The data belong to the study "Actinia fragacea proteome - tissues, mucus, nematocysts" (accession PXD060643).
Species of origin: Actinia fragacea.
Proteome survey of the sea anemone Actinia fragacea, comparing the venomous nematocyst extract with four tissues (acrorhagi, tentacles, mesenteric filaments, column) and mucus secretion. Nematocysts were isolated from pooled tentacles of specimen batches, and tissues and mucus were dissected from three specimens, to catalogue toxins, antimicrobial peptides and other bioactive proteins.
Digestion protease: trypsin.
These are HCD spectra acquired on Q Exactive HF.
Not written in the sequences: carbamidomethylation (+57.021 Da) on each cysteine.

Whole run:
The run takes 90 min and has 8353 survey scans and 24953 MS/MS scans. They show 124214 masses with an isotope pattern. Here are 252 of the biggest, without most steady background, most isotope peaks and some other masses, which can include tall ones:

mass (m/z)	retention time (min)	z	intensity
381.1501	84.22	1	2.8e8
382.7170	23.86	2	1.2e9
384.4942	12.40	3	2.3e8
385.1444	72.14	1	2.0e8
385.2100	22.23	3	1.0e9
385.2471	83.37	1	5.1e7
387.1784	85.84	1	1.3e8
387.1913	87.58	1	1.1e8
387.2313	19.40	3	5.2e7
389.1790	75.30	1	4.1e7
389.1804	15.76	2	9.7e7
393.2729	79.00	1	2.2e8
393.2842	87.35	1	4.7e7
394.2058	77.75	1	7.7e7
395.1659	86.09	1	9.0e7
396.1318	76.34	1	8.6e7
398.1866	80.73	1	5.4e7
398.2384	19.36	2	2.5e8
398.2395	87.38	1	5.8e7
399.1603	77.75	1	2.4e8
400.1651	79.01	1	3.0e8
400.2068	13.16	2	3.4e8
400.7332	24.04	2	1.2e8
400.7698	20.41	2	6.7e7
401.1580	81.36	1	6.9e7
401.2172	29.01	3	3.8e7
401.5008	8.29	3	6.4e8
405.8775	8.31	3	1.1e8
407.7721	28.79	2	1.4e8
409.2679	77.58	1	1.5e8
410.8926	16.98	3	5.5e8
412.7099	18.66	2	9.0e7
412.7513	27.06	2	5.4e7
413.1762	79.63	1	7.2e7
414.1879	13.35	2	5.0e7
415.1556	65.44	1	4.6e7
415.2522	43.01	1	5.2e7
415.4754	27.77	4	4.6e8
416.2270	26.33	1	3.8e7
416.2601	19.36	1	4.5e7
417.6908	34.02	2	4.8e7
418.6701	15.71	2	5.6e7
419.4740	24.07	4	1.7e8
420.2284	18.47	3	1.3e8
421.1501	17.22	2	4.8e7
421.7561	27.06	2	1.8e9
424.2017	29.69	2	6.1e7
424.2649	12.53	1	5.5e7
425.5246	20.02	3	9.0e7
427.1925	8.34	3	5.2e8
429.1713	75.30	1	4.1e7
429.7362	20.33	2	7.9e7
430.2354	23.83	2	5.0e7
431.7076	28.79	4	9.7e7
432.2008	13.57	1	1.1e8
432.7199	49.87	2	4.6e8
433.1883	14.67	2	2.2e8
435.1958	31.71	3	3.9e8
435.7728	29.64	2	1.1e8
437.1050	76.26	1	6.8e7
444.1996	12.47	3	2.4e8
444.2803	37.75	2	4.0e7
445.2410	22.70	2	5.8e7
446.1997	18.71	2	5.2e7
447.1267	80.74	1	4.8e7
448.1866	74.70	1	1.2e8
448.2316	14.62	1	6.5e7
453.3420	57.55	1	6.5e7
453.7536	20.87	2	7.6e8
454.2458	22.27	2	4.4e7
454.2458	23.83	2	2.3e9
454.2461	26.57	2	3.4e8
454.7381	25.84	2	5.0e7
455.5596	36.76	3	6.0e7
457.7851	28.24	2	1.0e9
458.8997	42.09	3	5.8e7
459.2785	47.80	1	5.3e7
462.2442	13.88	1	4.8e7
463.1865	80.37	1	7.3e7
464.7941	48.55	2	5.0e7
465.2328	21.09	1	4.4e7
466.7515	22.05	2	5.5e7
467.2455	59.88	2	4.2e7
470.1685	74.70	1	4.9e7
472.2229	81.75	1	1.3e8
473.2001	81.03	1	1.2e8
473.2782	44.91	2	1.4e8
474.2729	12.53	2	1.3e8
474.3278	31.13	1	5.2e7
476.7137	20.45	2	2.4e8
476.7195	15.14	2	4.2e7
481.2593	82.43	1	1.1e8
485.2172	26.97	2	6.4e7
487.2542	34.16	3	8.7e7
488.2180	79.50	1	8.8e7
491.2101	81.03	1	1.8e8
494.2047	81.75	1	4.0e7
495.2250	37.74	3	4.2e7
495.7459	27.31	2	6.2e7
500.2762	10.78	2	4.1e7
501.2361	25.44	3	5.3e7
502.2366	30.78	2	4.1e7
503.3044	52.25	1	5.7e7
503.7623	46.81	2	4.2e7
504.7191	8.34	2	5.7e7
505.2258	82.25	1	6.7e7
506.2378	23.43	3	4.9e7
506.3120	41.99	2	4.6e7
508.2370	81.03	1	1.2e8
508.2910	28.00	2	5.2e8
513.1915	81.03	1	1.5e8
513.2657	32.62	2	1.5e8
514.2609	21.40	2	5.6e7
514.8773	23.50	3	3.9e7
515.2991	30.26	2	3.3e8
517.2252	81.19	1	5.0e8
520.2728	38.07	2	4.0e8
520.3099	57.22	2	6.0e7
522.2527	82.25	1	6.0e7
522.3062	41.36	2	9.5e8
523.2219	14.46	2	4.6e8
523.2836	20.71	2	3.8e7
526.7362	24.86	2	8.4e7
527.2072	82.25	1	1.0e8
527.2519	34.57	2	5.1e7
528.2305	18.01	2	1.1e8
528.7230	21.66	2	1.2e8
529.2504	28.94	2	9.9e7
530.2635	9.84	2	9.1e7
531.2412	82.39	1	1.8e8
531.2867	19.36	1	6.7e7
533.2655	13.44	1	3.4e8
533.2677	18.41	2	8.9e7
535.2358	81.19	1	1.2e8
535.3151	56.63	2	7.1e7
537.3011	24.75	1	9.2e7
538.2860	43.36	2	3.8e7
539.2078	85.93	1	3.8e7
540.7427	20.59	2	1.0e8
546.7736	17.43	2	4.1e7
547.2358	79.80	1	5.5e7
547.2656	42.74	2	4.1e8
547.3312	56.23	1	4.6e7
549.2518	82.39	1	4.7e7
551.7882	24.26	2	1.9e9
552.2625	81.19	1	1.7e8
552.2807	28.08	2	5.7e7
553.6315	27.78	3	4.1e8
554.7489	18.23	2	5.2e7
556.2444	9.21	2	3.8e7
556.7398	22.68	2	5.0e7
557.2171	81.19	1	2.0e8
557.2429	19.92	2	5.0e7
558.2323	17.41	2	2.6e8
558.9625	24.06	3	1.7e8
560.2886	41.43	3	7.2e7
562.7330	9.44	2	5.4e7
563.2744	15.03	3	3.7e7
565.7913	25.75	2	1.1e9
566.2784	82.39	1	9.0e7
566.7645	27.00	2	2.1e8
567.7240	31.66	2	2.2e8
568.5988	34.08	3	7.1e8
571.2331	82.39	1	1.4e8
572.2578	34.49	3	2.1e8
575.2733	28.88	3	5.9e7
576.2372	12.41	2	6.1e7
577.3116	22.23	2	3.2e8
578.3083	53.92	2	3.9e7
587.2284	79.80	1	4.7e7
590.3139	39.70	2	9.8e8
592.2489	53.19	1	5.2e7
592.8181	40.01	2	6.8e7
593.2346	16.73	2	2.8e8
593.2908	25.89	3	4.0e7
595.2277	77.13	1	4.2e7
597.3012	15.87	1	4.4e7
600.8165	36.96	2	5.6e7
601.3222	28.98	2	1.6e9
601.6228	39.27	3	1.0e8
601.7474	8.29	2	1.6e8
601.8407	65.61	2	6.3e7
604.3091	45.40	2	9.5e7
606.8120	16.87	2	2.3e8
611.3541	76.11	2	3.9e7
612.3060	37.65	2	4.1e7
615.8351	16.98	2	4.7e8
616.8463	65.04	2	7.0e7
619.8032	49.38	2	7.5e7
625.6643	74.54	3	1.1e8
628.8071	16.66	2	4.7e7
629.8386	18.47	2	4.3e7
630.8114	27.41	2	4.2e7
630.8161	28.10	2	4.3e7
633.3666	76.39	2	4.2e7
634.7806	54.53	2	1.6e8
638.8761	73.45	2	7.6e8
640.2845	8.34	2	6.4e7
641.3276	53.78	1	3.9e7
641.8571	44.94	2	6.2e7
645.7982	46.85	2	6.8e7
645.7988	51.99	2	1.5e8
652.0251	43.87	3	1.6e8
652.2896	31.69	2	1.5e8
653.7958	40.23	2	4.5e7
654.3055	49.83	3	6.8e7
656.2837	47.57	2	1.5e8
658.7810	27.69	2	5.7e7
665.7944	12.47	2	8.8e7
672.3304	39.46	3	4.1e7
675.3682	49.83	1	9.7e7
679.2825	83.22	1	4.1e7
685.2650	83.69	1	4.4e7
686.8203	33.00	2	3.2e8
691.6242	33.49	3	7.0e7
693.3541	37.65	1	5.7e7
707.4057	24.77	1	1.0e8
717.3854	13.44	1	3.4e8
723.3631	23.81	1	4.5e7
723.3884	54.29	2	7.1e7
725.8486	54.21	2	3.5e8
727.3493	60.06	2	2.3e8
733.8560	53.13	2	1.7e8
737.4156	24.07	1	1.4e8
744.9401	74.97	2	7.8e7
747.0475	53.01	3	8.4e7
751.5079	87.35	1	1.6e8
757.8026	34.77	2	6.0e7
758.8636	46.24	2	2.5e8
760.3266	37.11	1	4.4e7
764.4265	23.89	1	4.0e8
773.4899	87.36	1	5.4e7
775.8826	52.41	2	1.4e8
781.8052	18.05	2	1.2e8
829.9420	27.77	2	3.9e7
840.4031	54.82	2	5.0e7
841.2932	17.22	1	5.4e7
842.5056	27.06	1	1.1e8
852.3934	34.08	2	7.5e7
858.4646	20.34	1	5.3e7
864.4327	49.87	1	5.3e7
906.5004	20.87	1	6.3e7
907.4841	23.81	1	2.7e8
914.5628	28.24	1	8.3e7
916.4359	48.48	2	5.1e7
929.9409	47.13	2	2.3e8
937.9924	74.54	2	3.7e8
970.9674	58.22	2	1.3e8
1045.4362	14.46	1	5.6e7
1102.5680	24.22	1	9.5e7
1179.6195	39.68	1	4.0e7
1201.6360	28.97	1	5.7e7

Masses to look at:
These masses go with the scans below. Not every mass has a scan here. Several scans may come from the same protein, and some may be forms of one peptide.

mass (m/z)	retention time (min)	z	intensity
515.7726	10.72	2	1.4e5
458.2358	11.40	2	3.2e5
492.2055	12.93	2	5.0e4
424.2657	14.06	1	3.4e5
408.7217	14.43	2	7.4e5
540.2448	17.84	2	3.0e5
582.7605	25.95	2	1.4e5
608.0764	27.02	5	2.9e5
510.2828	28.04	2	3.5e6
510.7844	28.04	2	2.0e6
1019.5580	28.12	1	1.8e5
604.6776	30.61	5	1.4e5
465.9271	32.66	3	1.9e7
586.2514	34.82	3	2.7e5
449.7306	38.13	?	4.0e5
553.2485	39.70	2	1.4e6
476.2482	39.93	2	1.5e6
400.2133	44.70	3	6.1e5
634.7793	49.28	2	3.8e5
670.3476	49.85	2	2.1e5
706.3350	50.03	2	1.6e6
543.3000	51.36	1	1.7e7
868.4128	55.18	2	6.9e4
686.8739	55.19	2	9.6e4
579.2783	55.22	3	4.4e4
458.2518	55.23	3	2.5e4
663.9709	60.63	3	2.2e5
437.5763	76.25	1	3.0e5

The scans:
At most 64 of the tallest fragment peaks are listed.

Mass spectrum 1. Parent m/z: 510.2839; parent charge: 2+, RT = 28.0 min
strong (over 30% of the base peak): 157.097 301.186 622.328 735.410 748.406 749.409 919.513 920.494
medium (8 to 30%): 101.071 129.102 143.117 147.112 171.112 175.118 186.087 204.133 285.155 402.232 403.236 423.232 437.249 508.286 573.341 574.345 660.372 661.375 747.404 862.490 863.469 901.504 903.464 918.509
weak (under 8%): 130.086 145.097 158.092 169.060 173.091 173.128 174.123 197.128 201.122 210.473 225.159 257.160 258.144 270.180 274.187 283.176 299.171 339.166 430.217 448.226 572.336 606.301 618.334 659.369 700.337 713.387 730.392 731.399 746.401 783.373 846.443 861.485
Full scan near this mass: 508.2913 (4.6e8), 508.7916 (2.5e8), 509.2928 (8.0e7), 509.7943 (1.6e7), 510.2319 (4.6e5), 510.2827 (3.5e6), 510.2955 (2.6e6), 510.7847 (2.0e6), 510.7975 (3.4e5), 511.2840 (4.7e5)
ID: VGQLNAYVR, probability 0.99
Peak assignments: y1 175.118, y2 274.187, y3 437.249, y4 508.286, y5 622.328, y6 735.410, y7 863.469, y8 920.494, b2 157.097, b3 285.155, y1-NH3 158.092, y7-NH3 846.443, y8-NH3 903.464, a2 129.102, a3 257.160, int GQL 299.171, imm(Q) 101.071

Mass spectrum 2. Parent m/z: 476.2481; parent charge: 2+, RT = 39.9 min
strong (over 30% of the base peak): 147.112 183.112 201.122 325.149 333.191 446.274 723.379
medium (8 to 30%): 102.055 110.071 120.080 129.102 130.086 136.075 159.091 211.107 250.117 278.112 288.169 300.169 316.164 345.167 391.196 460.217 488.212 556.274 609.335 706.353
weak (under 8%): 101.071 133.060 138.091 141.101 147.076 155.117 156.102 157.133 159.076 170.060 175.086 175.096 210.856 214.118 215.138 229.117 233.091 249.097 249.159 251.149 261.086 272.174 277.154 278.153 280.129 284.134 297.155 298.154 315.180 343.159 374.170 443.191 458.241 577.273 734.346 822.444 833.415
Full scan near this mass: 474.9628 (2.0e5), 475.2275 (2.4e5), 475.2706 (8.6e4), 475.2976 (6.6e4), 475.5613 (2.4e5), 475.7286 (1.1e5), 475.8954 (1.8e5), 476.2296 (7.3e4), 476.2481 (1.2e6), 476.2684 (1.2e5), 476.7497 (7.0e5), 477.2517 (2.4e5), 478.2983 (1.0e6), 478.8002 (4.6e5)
ID: EVNYLWK, probability 0.99
Peak assignments: y1 147.112, y2 333.191, y3 446.274, y4 609.335, y5 723.379, y6 822.444, b2 229.117, b3 343.159, y1-H2O 129.102, y1-NH3 130.086, y2-H2O 315.180, y2-NH3 316.164, y5-NH3 706.353, b2-H2O 211.107, b3-H2O 325.149, b4-H2O 488.212, a1 102.055, a2 201.122, int VN 214.118, int YL-CO 249.159, int NY-CO 250.117, int LW-CO 272.174, int YL 277.154, int NY 278.112, int LW 300.169, int NYL 391.196, int NYLW 577.273, imm(Y) 136.075, imm(W) 159.091

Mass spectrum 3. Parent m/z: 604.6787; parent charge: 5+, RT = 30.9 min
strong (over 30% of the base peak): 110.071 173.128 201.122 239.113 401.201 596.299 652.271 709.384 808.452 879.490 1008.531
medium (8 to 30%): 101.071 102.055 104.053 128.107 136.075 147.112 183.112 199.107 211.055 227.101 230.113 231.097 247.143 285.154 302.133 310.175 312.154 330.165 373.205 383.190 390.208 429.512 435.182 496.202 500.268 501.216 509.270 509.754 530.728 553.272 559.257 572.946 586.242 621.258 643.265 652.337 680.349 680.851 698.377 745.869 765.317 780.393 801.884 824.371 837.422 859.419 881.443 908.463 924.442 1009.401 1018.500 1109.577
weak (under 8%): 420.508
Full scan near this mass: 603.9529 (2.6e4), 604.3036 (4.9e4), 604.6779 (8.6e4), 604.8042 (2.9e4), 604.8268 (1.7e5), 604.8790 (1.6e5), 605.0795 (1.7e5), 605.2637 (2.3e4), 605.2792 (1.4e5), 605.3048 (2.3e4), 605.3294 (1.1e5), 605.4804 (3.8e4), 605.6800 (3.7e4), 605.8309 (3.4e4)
ID: THCGIHNMHTNPEMLEVHTQVYGTGR, probability 0.90
Peak assignments: y4 390.208, y5 553.272, y6 652.337, y7 780.393, y8 881.443, y9 1018.500, y9++ 509.754, y12++ 680.349, y13++ 745.869, y15+++ 572.946, b2 239.113, b11++ 652.271, b11+++ 435.182, b13++ 765.317, y14-NH3++ 801.884, b10-H2O++ 586.242, b11-H2O++ 643.265, imm(Q) 101.071, imm(E) 102.055, imm(M) 104.053, imm(H) 110.071, imm(Y) 136.075, y12++ isotope 680.851
Probably co-isolated: VTEAVLSAQYK/2 at m/z 604.83, with y1 147.112, b2 201.122, y2 310.175, b3 330.165, b4 401.201, b5 500.268, y4 509.270, y5 596.299, y6 709.384, y7 808.452, y8 879.490, y9 1008.531, y10 1109.577

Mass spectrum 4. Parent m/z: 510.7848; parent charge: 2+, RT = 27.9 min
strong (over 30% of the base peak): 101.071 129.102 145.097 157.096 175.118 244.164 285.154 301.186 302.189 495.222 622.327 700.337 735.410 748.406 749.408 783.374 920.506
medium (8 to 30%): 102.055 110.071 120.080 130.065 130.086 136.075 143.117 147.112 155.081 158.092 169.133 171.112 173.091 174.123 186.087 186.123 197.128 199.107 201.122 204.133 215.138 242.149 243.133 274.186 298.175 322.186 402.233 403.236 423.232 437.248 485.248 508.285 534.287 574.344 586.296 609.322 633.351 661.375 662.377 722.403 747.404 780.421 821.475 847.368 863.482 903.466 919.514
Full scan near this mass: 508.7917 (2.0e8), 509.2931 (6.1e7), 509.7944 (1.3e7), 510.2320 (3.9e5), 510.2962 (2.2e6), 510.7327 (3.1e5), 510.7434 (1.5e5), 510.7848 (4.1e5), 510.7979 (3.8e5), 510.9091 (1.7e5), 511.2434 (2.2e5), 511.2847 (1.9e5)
ID: VGQLNAYVR at M+1, probability 0.99
Peak assignments: y1 175.118, y2 274.186, y3 437.248, y4 508.285, y5 622.327, y6 735.410, b2 157.096, b3 285.154, y1-NH3 158.092, y8-NH3 903.466, a2 129.102, imm(Q) 101.071, imm(Y) 136.075

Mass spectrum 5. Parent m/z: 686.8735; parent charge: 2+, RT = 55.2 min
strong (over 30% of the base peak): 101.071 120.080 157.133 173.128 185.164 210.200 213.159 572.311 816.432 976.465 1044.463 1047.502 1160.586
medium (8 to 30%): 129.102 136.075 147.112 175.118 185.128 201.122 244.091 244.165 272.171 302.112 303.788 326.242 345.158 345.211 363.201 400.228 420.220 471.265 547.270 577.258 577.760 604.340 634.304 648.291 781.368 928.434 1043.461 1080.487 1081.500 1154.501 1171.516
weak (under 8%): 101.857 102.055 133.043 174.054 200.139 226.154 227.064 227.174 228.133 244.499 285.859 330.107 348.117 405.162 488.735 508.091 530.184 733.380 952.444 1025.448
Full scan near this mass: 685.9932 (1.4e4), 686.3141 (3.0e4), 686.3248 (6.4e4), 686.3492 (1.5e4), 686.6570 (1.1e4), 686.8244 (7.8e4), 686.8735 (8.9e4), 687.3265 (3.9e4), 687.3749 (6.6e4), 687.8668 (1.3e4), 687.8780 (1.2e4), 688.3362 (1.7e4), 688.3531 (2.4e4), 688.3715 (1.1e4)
ID: VLLACMLTAQPR, probability 0.99
Peak assignments: y1 175.118, y2 272.171, y3 400.228, y4 471.265, y5 572.311, y7 816.432, y8 976.465, y8++ 488.735, y9 1047.502, y10 1160.586, b2 213.159, b3 326.242, a2 185.164, int LAC 345.158, int CML 405.162, imm(Q) 101.071, imm(C(cam)) 133.043

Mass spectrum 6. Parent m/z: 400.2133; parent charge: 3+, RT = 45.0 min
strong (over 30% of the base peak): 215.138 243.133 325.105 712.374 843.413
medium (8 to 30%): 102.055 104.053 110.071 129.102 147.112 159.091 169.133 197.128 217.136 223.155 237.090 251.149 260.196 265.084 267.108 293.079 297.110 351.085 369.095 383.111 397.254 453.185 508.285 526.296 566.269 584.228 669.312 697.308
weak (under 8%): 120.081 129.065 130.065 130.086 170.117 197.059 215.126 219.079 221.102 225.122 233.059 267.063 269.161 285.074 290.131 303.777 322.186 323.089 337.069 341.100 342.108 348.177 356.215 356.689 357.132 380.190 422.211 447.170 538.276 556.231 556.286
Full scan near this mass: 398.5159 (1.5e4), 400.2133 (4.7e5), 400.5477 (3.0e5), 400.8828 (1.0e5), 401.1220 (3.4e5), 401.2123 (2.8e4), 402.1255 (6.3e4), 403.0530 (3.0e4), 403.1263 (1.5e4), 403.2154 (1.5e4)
ID: IEIMWEHIK, probability 0.99
Peak assignments: y1 147.112, y2 260.196, y3 397.254, y4 526.296, y5 712.374, y5++ 356.689, y6 843.413, y6++ 422.211, b2 243.133, b3 356.215, y1-H2O 129.102, y1-NH3 130.086, y4-H2O 508.285, y5-NH3++ 348.177, b2-H2O 225.122, a2 215.138, int HI-CO 223.155, int HI 251.149, int EH 267.108, int EHI 380.190, int MWE 447.170, int WEH 453.185, int WEHI 566.269, int MWEH 584.228, imm(E) 102.055, imm(M) 104.053, imm(H) 110.071, imm(W) 159.091

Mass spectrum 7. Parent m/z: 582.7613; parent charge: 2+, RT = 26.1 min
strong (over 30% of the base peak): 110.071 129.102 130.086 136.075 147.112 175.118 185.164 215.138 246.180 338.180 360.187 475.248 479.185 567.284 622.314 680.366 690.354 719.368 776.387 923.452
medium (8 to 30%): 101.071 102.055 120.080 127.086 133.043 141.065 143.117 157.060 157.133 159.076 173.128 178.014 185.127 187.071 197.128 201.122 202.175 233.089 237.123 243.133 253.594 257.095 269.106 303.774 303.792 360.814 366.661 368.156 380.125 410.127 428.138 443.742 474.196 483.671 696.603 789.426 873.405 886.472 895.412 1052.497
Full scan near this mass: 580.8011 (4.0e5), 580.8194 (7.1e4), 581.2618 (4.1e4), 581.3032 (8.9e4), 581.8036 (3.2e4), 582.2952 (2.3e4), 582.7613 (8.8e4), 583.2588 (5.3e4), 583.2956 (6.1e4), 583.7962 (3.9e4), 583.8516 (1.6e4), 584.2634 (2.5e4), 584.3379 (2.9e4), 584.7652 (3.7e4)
ID: unknown

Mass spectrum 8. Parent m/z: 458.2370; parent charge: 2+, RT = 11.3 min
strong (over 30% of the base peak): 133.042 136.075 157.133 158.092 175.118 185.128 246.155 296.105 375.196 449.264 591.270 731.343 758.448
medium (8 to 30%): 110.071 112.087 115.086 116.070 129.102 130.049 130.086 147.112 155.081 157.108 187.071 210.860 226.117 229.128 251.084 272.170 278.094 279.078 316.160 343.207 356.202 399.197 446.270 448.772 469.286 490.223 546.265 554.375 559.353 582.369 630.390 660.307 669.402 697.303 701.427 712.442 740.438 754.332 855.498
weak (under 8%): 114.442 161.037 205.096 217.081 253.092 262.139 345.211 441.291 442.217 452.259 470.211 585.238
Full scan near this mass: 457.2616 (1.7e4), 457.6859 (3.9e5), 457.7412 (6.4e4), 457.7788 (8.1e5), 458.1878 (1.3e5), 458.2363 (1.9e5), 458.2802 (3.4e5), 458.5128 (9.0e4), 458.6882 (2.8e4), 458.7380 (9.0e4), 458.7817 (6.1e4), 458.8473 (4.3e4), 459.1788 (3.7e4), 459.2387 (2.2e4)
ID: AIANFHDK, probability 0.99
Peak assignments: y1 147.112, y2 262.139, y3 399.197, y4 546.265, y5 660.307, y6 731.343, b2 185.128, y1-H2O 129.102, y1-NH3 130.086, a2 157.133, imm(H) 110.071
Probably co-isolated: CYTDEAR/2 at m/z 457.69, with y1 175.118, y2 246.155, y3 375.196, y4 490.223, y5 591.270, y6 754.332

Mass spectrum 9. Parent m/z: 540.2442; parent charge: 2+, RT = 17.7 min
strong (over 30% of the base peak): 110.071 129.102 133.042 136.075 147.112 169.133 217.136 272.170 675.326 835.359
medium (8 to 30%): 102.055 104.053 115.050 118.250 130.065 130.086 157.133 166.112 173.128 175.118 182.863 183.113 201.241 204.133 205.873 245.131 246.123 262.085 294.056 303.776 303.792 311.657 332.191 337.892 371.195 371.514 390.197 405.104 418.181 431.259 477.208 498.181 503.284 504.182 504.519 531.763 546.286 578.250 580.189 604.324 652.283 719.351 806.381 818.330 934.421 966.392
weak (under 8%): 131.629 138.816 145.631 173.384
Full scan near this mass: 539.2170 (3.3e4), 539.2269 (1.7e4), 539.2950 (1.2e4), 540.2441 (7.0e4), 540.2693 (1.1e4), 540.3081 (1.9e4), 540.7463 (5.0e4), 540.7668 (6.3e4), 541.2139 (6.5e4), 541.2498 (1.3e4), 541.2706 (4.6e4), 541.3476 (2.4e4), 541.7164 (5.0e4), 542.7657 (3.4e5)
ID: LMCEDVQGK, probability 0.99
Peak assignments: y1 147.112, y2 204.133, y3 332.191, y4 431.259, y5 546.286, y6 675.326, y7 835.359, y7++ 418.181, y8 966.392, b2 245.131, y1-H2O 129.102, y1-NH3 130.086, y7-NH3 818.330, a2 217.136, int CED 405.104, imm(E) 102.055, imm(M) 104.053, imm(C(cam)) 133.042

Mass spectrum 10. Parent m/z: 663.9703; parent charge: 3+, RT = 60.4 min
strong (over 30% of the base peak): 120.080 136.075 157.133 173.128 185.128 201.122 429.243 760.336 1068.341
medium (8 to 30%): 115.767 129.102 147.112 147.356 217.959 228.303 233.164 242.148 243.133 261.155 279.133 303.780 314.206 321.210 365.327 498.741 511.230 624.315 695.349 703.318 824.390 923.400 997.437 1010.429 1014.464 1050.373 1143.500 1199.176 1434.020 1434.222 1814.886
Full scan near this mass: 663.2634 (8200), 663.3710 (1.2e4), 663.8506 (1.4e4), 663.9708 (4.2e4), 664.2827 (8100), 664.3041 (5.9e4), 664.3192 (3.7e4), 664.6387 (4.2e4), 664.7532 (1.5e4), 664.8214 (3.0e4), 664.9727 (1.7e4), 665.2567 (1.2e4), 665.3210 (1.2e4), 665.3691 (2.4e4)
ID: SLIQFEN[Deamidated]FSYGNCPANK, probability 0.65 or SLIQ[Deamidated]FENFSYGNCPANK, probability 0.15 or SLIQFENFSYGNCPANK at M+1, probability 0.10
Peak assignments (best match): y1 147.112, y2 261.155, y4 429.243, y6 703.318, y7 760.336, y8 923.400, y9 1010.429, b2 201.122, b3 314.206, y1-H2O 129.102, a2 173.128, int IQ 242.148, imm(F) 120.080, imm(Y) 136.075

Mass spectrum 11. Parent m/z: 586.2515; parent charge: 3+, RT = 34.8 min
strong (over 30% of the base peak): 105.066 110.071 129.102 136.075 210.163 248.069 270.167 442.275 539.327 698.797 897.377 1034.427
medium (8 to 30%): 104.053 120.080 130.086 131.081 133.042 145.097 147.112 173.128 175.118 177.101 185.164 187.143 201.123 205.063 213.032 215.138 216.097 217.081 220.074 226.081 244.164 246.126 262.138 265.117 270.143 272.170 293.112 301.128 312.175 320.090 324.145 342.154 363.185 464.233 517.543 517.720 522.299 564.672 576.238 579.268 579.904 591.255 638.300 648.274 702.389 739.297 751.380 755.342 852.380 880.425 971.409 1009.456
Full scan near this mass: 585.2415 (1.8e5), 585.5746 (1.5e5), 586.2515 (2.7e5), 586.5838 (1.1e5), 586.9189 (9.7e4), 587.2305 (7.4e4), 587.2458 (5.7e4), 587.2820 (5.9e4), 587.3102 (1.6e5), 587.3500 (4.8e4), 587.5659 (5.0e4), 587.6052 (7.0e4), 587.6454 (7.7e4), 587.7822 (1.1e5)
ID: SCLTNFHGMNMTTDK, probability 0.99
Peak assignments: y1 147.112, y2 262.138, y3 363.185, y4 464.233, y8 897.377, y9 1034.427, y9++ 517.720, y10++ 591.255, y11++ 648.274, y12++ 698.797, y13++ 755.342, b2 248.069, b5 576.238, y1-H2O 129.102, y1-NH3 130.086, b13-H2O++ 739.297, a2 220.074, int FHG 342.154, imm(M) 104.053, imm(H) 110.071, imm(F) 120.080, imm(C(cam)) 133.042

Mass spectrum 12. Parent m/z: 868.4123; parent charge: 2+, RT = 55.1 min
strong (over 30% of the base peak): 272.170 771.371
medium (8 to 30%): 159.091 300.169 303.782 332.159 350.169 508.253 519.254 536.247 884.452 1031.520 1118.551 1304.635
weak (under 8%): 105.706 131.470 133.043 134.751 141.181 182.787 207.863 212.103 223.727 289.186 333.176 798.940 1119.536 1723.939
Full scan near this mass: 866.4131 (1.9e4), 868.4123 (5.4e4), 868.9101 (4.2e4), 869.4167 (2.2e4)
ID: LTGCWSFIGQAQDPR, probability 0.90
Peak assignments: y2 272.170, y7 771.371, y8 884.452, y9 1031.520, y10 1118.551, y11 1304.635, imm(C(cam)) 133.043, imm(W) 159.091

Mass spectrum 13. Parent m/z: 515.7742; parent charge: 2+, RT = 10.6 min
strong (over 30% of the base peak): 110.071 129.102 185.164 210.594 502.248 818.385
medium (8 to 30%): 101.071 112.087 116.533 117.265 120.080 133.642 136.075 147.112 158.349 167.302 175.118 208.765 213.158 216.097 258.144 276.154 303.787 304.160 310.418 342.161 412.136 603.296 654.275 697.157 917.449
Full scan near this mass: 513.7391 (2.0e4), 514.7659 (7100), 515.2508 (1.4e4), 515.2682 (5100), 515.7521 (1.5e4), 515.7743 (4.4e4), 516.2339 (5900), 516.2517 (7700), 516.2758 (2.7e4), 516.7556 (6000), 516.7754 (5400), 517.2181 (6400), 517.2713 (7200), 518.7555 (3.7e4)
ID: IVSQTPEEK, probability 0.95
Peak assignments: y1 147.112, y2 276.154, y4 502.248, y5 603.296, y7 818.385, y8 917.449, b2 213.158, y1-H2O 129.102, y2-H2O 258.144, a2 185.164, int SQ 216.097, imm(Q) 101.071

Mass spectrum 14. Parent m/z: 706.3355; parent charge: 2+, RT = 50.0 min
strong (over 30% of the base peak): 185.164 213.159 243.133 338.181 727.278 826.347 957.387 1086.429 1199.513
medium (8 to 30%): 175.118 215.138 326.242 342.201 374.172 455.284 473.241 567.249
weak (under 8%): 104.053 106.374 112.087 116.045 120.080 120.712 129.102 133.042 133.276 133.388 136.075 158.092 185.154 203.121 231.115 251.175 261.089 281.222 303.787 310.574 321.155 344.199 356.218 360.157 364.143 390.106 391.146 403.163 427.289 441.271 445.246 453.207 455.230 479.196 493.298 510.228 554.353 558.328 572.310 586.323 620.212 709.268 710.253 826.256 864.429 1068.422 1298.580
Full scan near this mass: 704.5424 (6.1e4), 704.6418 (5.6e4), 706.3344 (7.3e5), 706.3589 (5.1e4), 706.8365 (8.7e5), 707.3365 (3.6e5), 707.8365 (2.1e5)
ID: IVLEMVCGGDYR, probability 0.99
Peak assignments: y1 175.118, y2 338.181, y3 453.207, y4 510.228, y5 567.249, y6 727.278, y6++ 364.143, y7 826.347, y8 957.387, y8++ 479.196, y9 1086.429, y10 1199.513, y11 1298.580, b2 213.159, b3 326.242, b4 455.284, b5 586.323, y1-NH3 158.092, y2-NH3 321.155, y6-H2O 709.268, y6-NH3 710.253, y9-H2O 1068.422, a2 185.164, a4 427.289, a5 558.328, int MV-CO 203.121, int LE-CO 215.138, int MV 231.115, int LE 243.133, int EM 261.089, int VLE 342.201, int EMV 360.157, int LEM 374.172, int CGGD 390.106, int MVC 391.146, int VLEM 473.241, imm(M) 104.053, imm(R-NH3) 112.087, imm(C(cam)) 133.042, imm(Y) 136.075

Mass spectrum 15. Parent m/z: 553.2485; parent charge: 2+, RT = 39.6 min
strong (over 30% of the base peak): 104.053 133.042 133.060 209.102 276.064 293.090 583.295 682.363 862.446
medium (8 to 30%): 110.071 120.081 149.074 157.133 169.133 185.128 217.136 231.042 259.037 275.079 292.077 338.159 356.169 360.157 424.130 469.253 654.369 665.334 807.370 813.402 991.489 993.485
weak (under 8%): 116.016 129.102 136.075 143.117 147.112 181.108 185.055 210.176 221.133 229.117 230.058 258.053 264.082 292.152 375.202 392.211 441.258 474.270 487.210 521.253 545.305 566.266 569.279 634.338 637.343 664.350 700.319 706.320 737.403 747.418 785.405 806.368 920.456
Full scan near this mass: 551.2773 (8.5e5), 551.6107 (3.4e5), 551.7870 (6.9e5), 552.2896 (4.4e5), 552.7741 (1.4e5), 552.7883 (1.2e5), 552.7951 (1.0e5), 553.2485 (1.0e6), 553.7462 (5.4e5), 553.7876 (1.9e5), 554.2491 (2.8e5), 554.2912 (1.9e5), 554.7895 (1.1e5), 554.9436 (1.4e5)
ID: HAFINVMCN, probability 0.99
Peak assignments: y1 133.060, y2 293.090, y3 424.130, b2 209.102, b3 356.169, b4 469.253, b5 583.295, b5++ 292.152, b6 682.363, b7 813.402, y2-H2O 275.079, y2-NH3 276.064, b3-H2O 338.159, b5-NH3 566.266, b6-H2O 664.350, b6-NH3 665.334, a2 181.108, a4 441.258, a6 654.369, a7 785.405, int MC-CO 264.082, int MC 292.077, int FIN 375.202, int FINV 474.270, imm(M) 104.053, imm(H) 110.071, imm(F) 120.081, imm(C(cam)) 133.042

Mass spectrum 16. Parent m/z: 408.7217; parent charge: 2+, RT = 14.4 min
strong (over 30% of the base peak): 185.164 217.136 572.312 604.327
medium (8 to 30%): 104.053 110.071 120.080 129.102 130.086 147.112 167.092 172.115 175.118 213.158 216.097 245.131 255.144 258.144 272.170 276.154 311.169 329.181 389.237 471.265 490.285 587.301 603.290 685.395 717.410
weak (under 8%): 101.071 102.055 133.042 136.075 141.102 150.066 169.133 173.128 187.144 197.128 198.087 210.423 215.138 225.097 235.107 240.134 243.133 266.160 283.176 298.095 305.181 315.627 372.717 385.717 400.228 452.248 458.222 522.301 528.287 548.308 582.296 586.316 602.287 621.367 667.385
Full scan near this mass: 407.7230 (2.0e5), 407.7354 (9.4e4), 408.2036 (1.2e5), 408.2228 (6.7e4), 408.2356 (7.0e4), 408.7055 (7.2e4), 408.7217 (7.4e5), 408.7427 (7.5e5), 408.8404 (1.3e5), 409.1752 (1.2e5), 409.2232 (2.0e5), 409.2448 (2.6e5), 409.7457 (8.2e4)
Compared with scan 5, the neutral mass is about 556.30 Da lighter. Shared peaks include scan 5's y1, y2, y3, y4 and y5.
ID: MLTAQPR, probability 0.99
Peak assignments: y1 175.118, y2 272.170, y3 400.228, y4 471.265, y5 572.312, y6 685.395, b2 245.131, y2-NH3 255.144, y6-H2O 667.385, a2 217.136, imm(Q) 101.071, imm(M) 104.053

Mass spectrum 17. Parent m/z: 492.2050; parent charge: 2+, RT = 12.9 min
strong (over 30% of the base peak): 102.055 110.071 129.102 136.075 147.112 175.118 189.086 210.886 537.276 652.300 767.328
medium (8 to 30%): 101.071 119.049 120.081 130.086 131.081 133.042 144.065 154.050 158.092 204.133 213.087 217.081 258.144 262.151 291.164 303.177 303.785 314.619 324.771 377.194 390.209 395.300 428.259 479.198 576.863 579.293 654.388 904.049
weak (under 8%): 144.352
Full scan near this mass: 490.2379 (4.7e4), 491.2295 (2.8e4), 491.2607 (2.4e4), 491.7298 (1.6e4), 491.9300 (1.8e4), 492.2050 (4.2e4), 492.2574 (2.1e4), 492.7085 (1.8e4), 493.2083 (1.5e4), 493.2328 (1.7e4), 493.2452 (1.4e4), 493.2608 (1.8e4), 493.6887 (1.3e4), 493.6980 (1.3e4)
ID: SEDDFQSR, probability 0.99
Peak assignments: y1 175.118, y2 262.151, y3 390.209, y4 537.276, y5 652.300, y6 767.328, b2 217.081, y1-NH3 158.092, a2 189.086, imm(Q) 101.071, imm(E) 102.055, imm(F) 120.081

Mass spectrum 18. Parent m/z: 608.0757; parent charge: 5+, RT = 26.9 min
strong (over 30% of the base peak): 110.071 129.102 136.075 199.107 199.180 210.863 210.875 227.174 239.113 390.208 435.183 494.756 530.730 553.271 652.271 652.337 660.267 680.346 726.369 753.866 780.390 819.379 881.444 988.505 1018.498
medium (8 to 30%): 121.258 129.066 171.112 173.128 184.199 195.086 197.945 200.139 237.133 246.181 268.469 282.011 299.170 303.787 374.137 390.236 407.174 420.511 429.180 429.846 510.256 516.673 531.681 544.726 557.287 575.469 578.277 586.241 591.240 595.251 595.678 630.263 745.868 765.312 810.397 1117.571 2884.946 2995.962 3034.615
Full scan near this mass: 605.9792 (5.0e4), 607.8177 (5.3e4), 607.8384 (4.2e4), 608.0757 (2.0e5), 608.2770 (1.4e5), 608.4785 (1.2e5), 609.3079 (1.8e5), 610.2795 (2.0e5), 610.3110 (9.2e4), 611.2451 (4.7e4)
ID: THCGIHNMHTNPEM[Oxidation]LEVHTQVYGTGR at M+1, probability 0.80 or THCGIHNMHTNP[Oxidation]EMLEVHTQVYGTGR at M+1, probability 0.15
Peak assignments (best match): y4 390.208, y5 553.271, y6 652.337, y7 780.390, y8 881.444, y9 1018.498, y10 1117.571, y12++ 680.346, y13++ 753.866, y15+++ 578.277, b2 239.113, b9++ 544.726, b10++ 595.251, b11++ 652.271, b11+++ 435.183, b13++ 765.312, b10-H2O++ 586.241, int GI 171.112, int VH 237.133, int PEM[Oxidation] 374.137, imm(H) 110.071, imm(Y) 136.075

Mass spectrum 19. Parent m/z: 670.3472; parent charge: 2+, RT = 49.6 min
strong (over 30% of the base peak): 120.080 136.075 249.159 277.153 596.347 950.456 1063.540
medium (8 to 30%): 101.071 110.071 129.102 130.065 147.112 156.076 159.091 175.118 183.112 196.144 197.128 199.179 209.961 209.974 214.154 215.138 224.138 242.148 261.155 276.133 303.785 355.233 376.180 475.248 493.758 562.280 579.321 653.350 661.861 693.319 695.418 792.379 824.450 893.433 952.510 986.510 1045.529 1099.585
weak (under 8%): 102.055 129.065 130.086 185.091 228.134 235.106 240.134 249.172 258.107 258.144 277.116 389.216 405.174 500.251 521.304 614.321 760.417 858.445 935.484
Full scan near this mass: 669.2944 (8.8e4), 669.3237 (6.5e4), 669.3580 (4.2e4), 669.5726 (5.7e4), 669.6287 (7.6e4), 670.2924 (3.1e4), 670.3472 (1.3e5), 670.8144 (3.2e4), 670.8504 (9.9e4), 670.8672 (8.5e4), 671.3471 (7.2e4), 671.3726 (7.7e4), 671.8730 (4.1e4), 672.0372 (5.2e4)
ID: LYLGTVMSVDNK, probability 0.99
Peak assignments: y1 147.112, y2 261.155, y3 376.180, y4 475.248, y5 562.280, y6 693.319, y8 893.433, y9 950.456, y10 1063.540, b2 277.153, y1-H2O 129.102, y1-NH3 130.086, y10-H2O 1045.529, a2 249.159, int GTV-H2O 240.134, int GTV 258.144, imm(Y) 136.075

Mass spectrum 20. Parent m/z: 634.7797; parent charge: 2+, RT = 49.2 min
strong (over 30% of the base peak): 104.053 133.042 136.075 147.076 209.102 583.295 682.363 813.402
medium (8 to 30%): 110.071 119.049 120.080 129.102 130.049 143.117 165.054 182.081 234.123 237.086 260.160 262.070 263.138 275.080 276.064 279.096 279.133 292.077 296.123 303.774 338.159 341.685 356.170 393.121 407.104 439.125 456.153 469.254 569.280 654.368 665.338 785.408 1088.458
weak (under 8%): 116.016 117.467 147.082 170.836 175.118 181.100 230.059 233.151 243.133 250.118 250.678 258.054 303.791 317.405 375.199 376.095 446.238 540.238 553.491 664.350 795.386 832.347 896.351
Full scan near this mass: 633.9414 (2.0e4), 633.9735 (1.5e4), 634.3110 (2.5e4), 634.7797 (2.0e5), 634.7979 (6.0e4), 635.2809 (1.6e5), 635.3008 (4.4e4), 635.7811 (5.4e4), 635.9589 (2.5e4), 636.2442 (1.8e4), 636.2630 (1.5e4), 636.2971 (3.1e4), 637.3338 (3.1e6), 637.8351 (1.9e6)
Compared with scan 15, the neutral mass is about 163.06 Da heavier. Shared peaks include scan 15's b2, b3, b4, b5, b6 and b7. Moved by the same mass: scan 15's y1 to 296.123 (y2 here), y2 to 456.153 (y3 here).
ID: HAFINVMCNY, probability 0.99
Peak assignments: y1 182.081, y2 296.123, y3 456.153, b2 209.102, b3 356.170, b4 469.254, b5 583.295, b6 682.363, b6++ 341.685, b7 813.402, y2-NH3 279.096, y3-NH3 439.125, y7-NH3 896.351, b3-H2O 338.159, b6-H2O 664.350, b6-NH3 665.338, b7-H2O 795.386, a6 654.368, a7 785.408, int CN 275.080, int MC 292.077, int FIN 375.199, int AFIN 446.238, imm(M) 104.053, imm(H) 110.071, imm(F) 120.080, imm(C(cam)) 133.042, imm(Y) 136.075

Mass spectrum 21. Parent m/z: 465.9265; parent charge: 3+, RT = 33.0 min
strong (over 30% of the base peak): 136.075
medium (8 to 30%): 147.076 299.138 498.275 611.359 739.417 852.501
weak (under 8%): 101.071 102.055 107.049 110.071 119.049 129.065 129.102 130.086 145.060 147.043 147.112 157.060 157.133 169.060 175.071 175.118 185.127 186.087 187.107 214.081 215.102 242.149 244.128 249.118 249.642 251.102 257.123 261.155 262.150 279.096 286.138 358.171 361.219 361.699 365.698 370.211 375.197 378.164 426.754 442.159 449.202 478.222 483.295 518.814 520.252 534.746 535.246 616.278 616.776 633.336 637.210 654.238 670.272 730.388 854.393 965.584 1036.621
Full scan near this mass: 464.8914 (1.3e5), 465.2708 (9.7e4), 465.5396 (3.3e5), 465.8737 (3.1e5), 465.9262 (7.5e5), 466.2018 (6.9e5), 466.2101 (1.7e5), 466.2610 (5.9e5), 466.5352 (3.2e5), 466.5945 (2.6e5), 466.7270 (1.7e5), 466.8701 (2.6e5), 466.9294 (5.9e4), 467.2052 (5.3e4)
ID: no confident match

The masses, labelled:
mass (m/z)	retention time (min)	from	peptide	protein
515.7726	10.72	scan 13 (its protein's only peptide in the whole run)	IVSQTPEEK	L-ectoine synthase (A0A6P8HNF3) (rests on one peptide)
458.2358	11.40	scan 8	AIANFHDK	Metalloendopeptidase (A0A6P8HM97)
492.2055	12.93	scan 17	SEDDFQSR	Thioredoxin, mitochondrial-like (A0A6P8HUS7)
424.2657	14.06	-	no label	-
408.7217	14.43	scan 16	MLTAQPR	Translation elongation factor 2-like (A0A6P8HY58)
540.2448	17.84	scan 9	LMCEDVQGK	Small ribosomal subunit protein eS1 (A0A6P8H362)
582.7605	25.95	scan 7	no label	-
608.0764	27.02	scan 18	THCGIHNMHTNPEM[Oxidation]LEVHTQVYGTGR at M+1 (site uncertain)	Uncharacterized protein LOC116290232 (A0A6P8H9G2)
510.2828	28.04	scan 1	VGQLNAYVR	Metalloendopeptidase (A0A6P8HM97)
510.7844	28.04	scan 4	VGQLNAYVR at M+1	Metalloendopeptidase (A0A6P8HM97)
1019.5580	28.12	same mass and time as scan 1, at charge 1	VGQLNAYVR	Metalloendopeptidase (A0A6P8HM97)
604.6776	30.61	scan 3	THCGIHNMHTNPEMLEVHTQVYGTGR	Uncharacterized protein LOC116290232 (A0A6P8H9G2)
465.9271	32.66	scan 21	no label	-
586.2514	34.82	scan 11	SCLTNFHGMNMTTDK	Small ribosomal subunit protein eS1 (A0A6P8H362)
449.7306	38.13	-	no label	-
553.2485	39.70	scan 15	HAFINVMCN	Uncharacterized protein LOC116295241 (A0A6P8I1W5)
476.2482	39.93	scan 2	EVNYLWK	Metalloendopeptidase (A0A6P8HM97)
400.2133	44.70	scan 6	IEIMWEHIK	Metalloendopeptidase (A0A6P8HM97)
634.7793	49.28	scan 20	HAFINVMCNY	Uncharacterized protein LOC116295241 (A0A6P8I1W5)
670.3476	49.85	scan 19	LYLGTVMSVDNK	Uncharacterized protein LOC116303199 (A0A6P8IQL5)
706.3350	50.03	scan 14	IVLEMVCGGDYR	Metalloendopeptidase (A0A6P8HM97)
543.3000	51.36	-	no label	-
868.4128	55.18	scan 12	LTGCWSFIGQAQDPR	Metalloendopeptidase (A0A6P8HM97)
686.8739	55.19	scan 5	VLLACMLTAQPR	Translation elongation factor 2-like (A0A6P8HY58)
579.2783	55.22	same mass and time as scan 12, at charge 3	LTGCWSFIGQAQDPR	Metalloendopeptidase (A0A6P8HM97)
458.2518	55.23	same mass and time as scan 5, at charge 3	VLLACMLTAQPR	Translation elongation factor 2-like (A0A6P8HY58)
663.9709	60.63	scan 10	SLIQFEN[Deamidated]FSYGNCPANK (uncertain)	Uncharacterized protein LOC116295241 (A0A6P8I1W5)
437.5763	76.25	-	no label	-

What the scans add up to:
- Scans 1, 2, 4, 6, 8, 12 and 14: 6 peptides of Metalloendopeptidase (LOC116294079, A0A6P8HM97, Actinia tenebrosa). These scans cover residues 83-89, 111-118, 138-152, 192-200, 487-495 and 531-542 of its 558 residues.
- Scans 5 and 16: 2 peptides of Translation elongation factor 2-like (LOC116294198, A0A6P8HY58, Actinia tenebrosa). These scans cover residues 711-722 of its 841 residues.
- Scans 9 and 11: 2 peptides of Small ribosomal subunit protein eS1 (LOC116287354, A0A6P8H362, Actinia tenebrosa). These scans cover residues 85-108 of its 261 residues.
- Scans 10, 15 and 20: 3 peptides of Uncharacterized protein LOC116295241 (LOC116295241, A0A6P8I1W5, Actinia tenebrosa). These scans cover residues 70-86 and 222-231 of its 231 residues.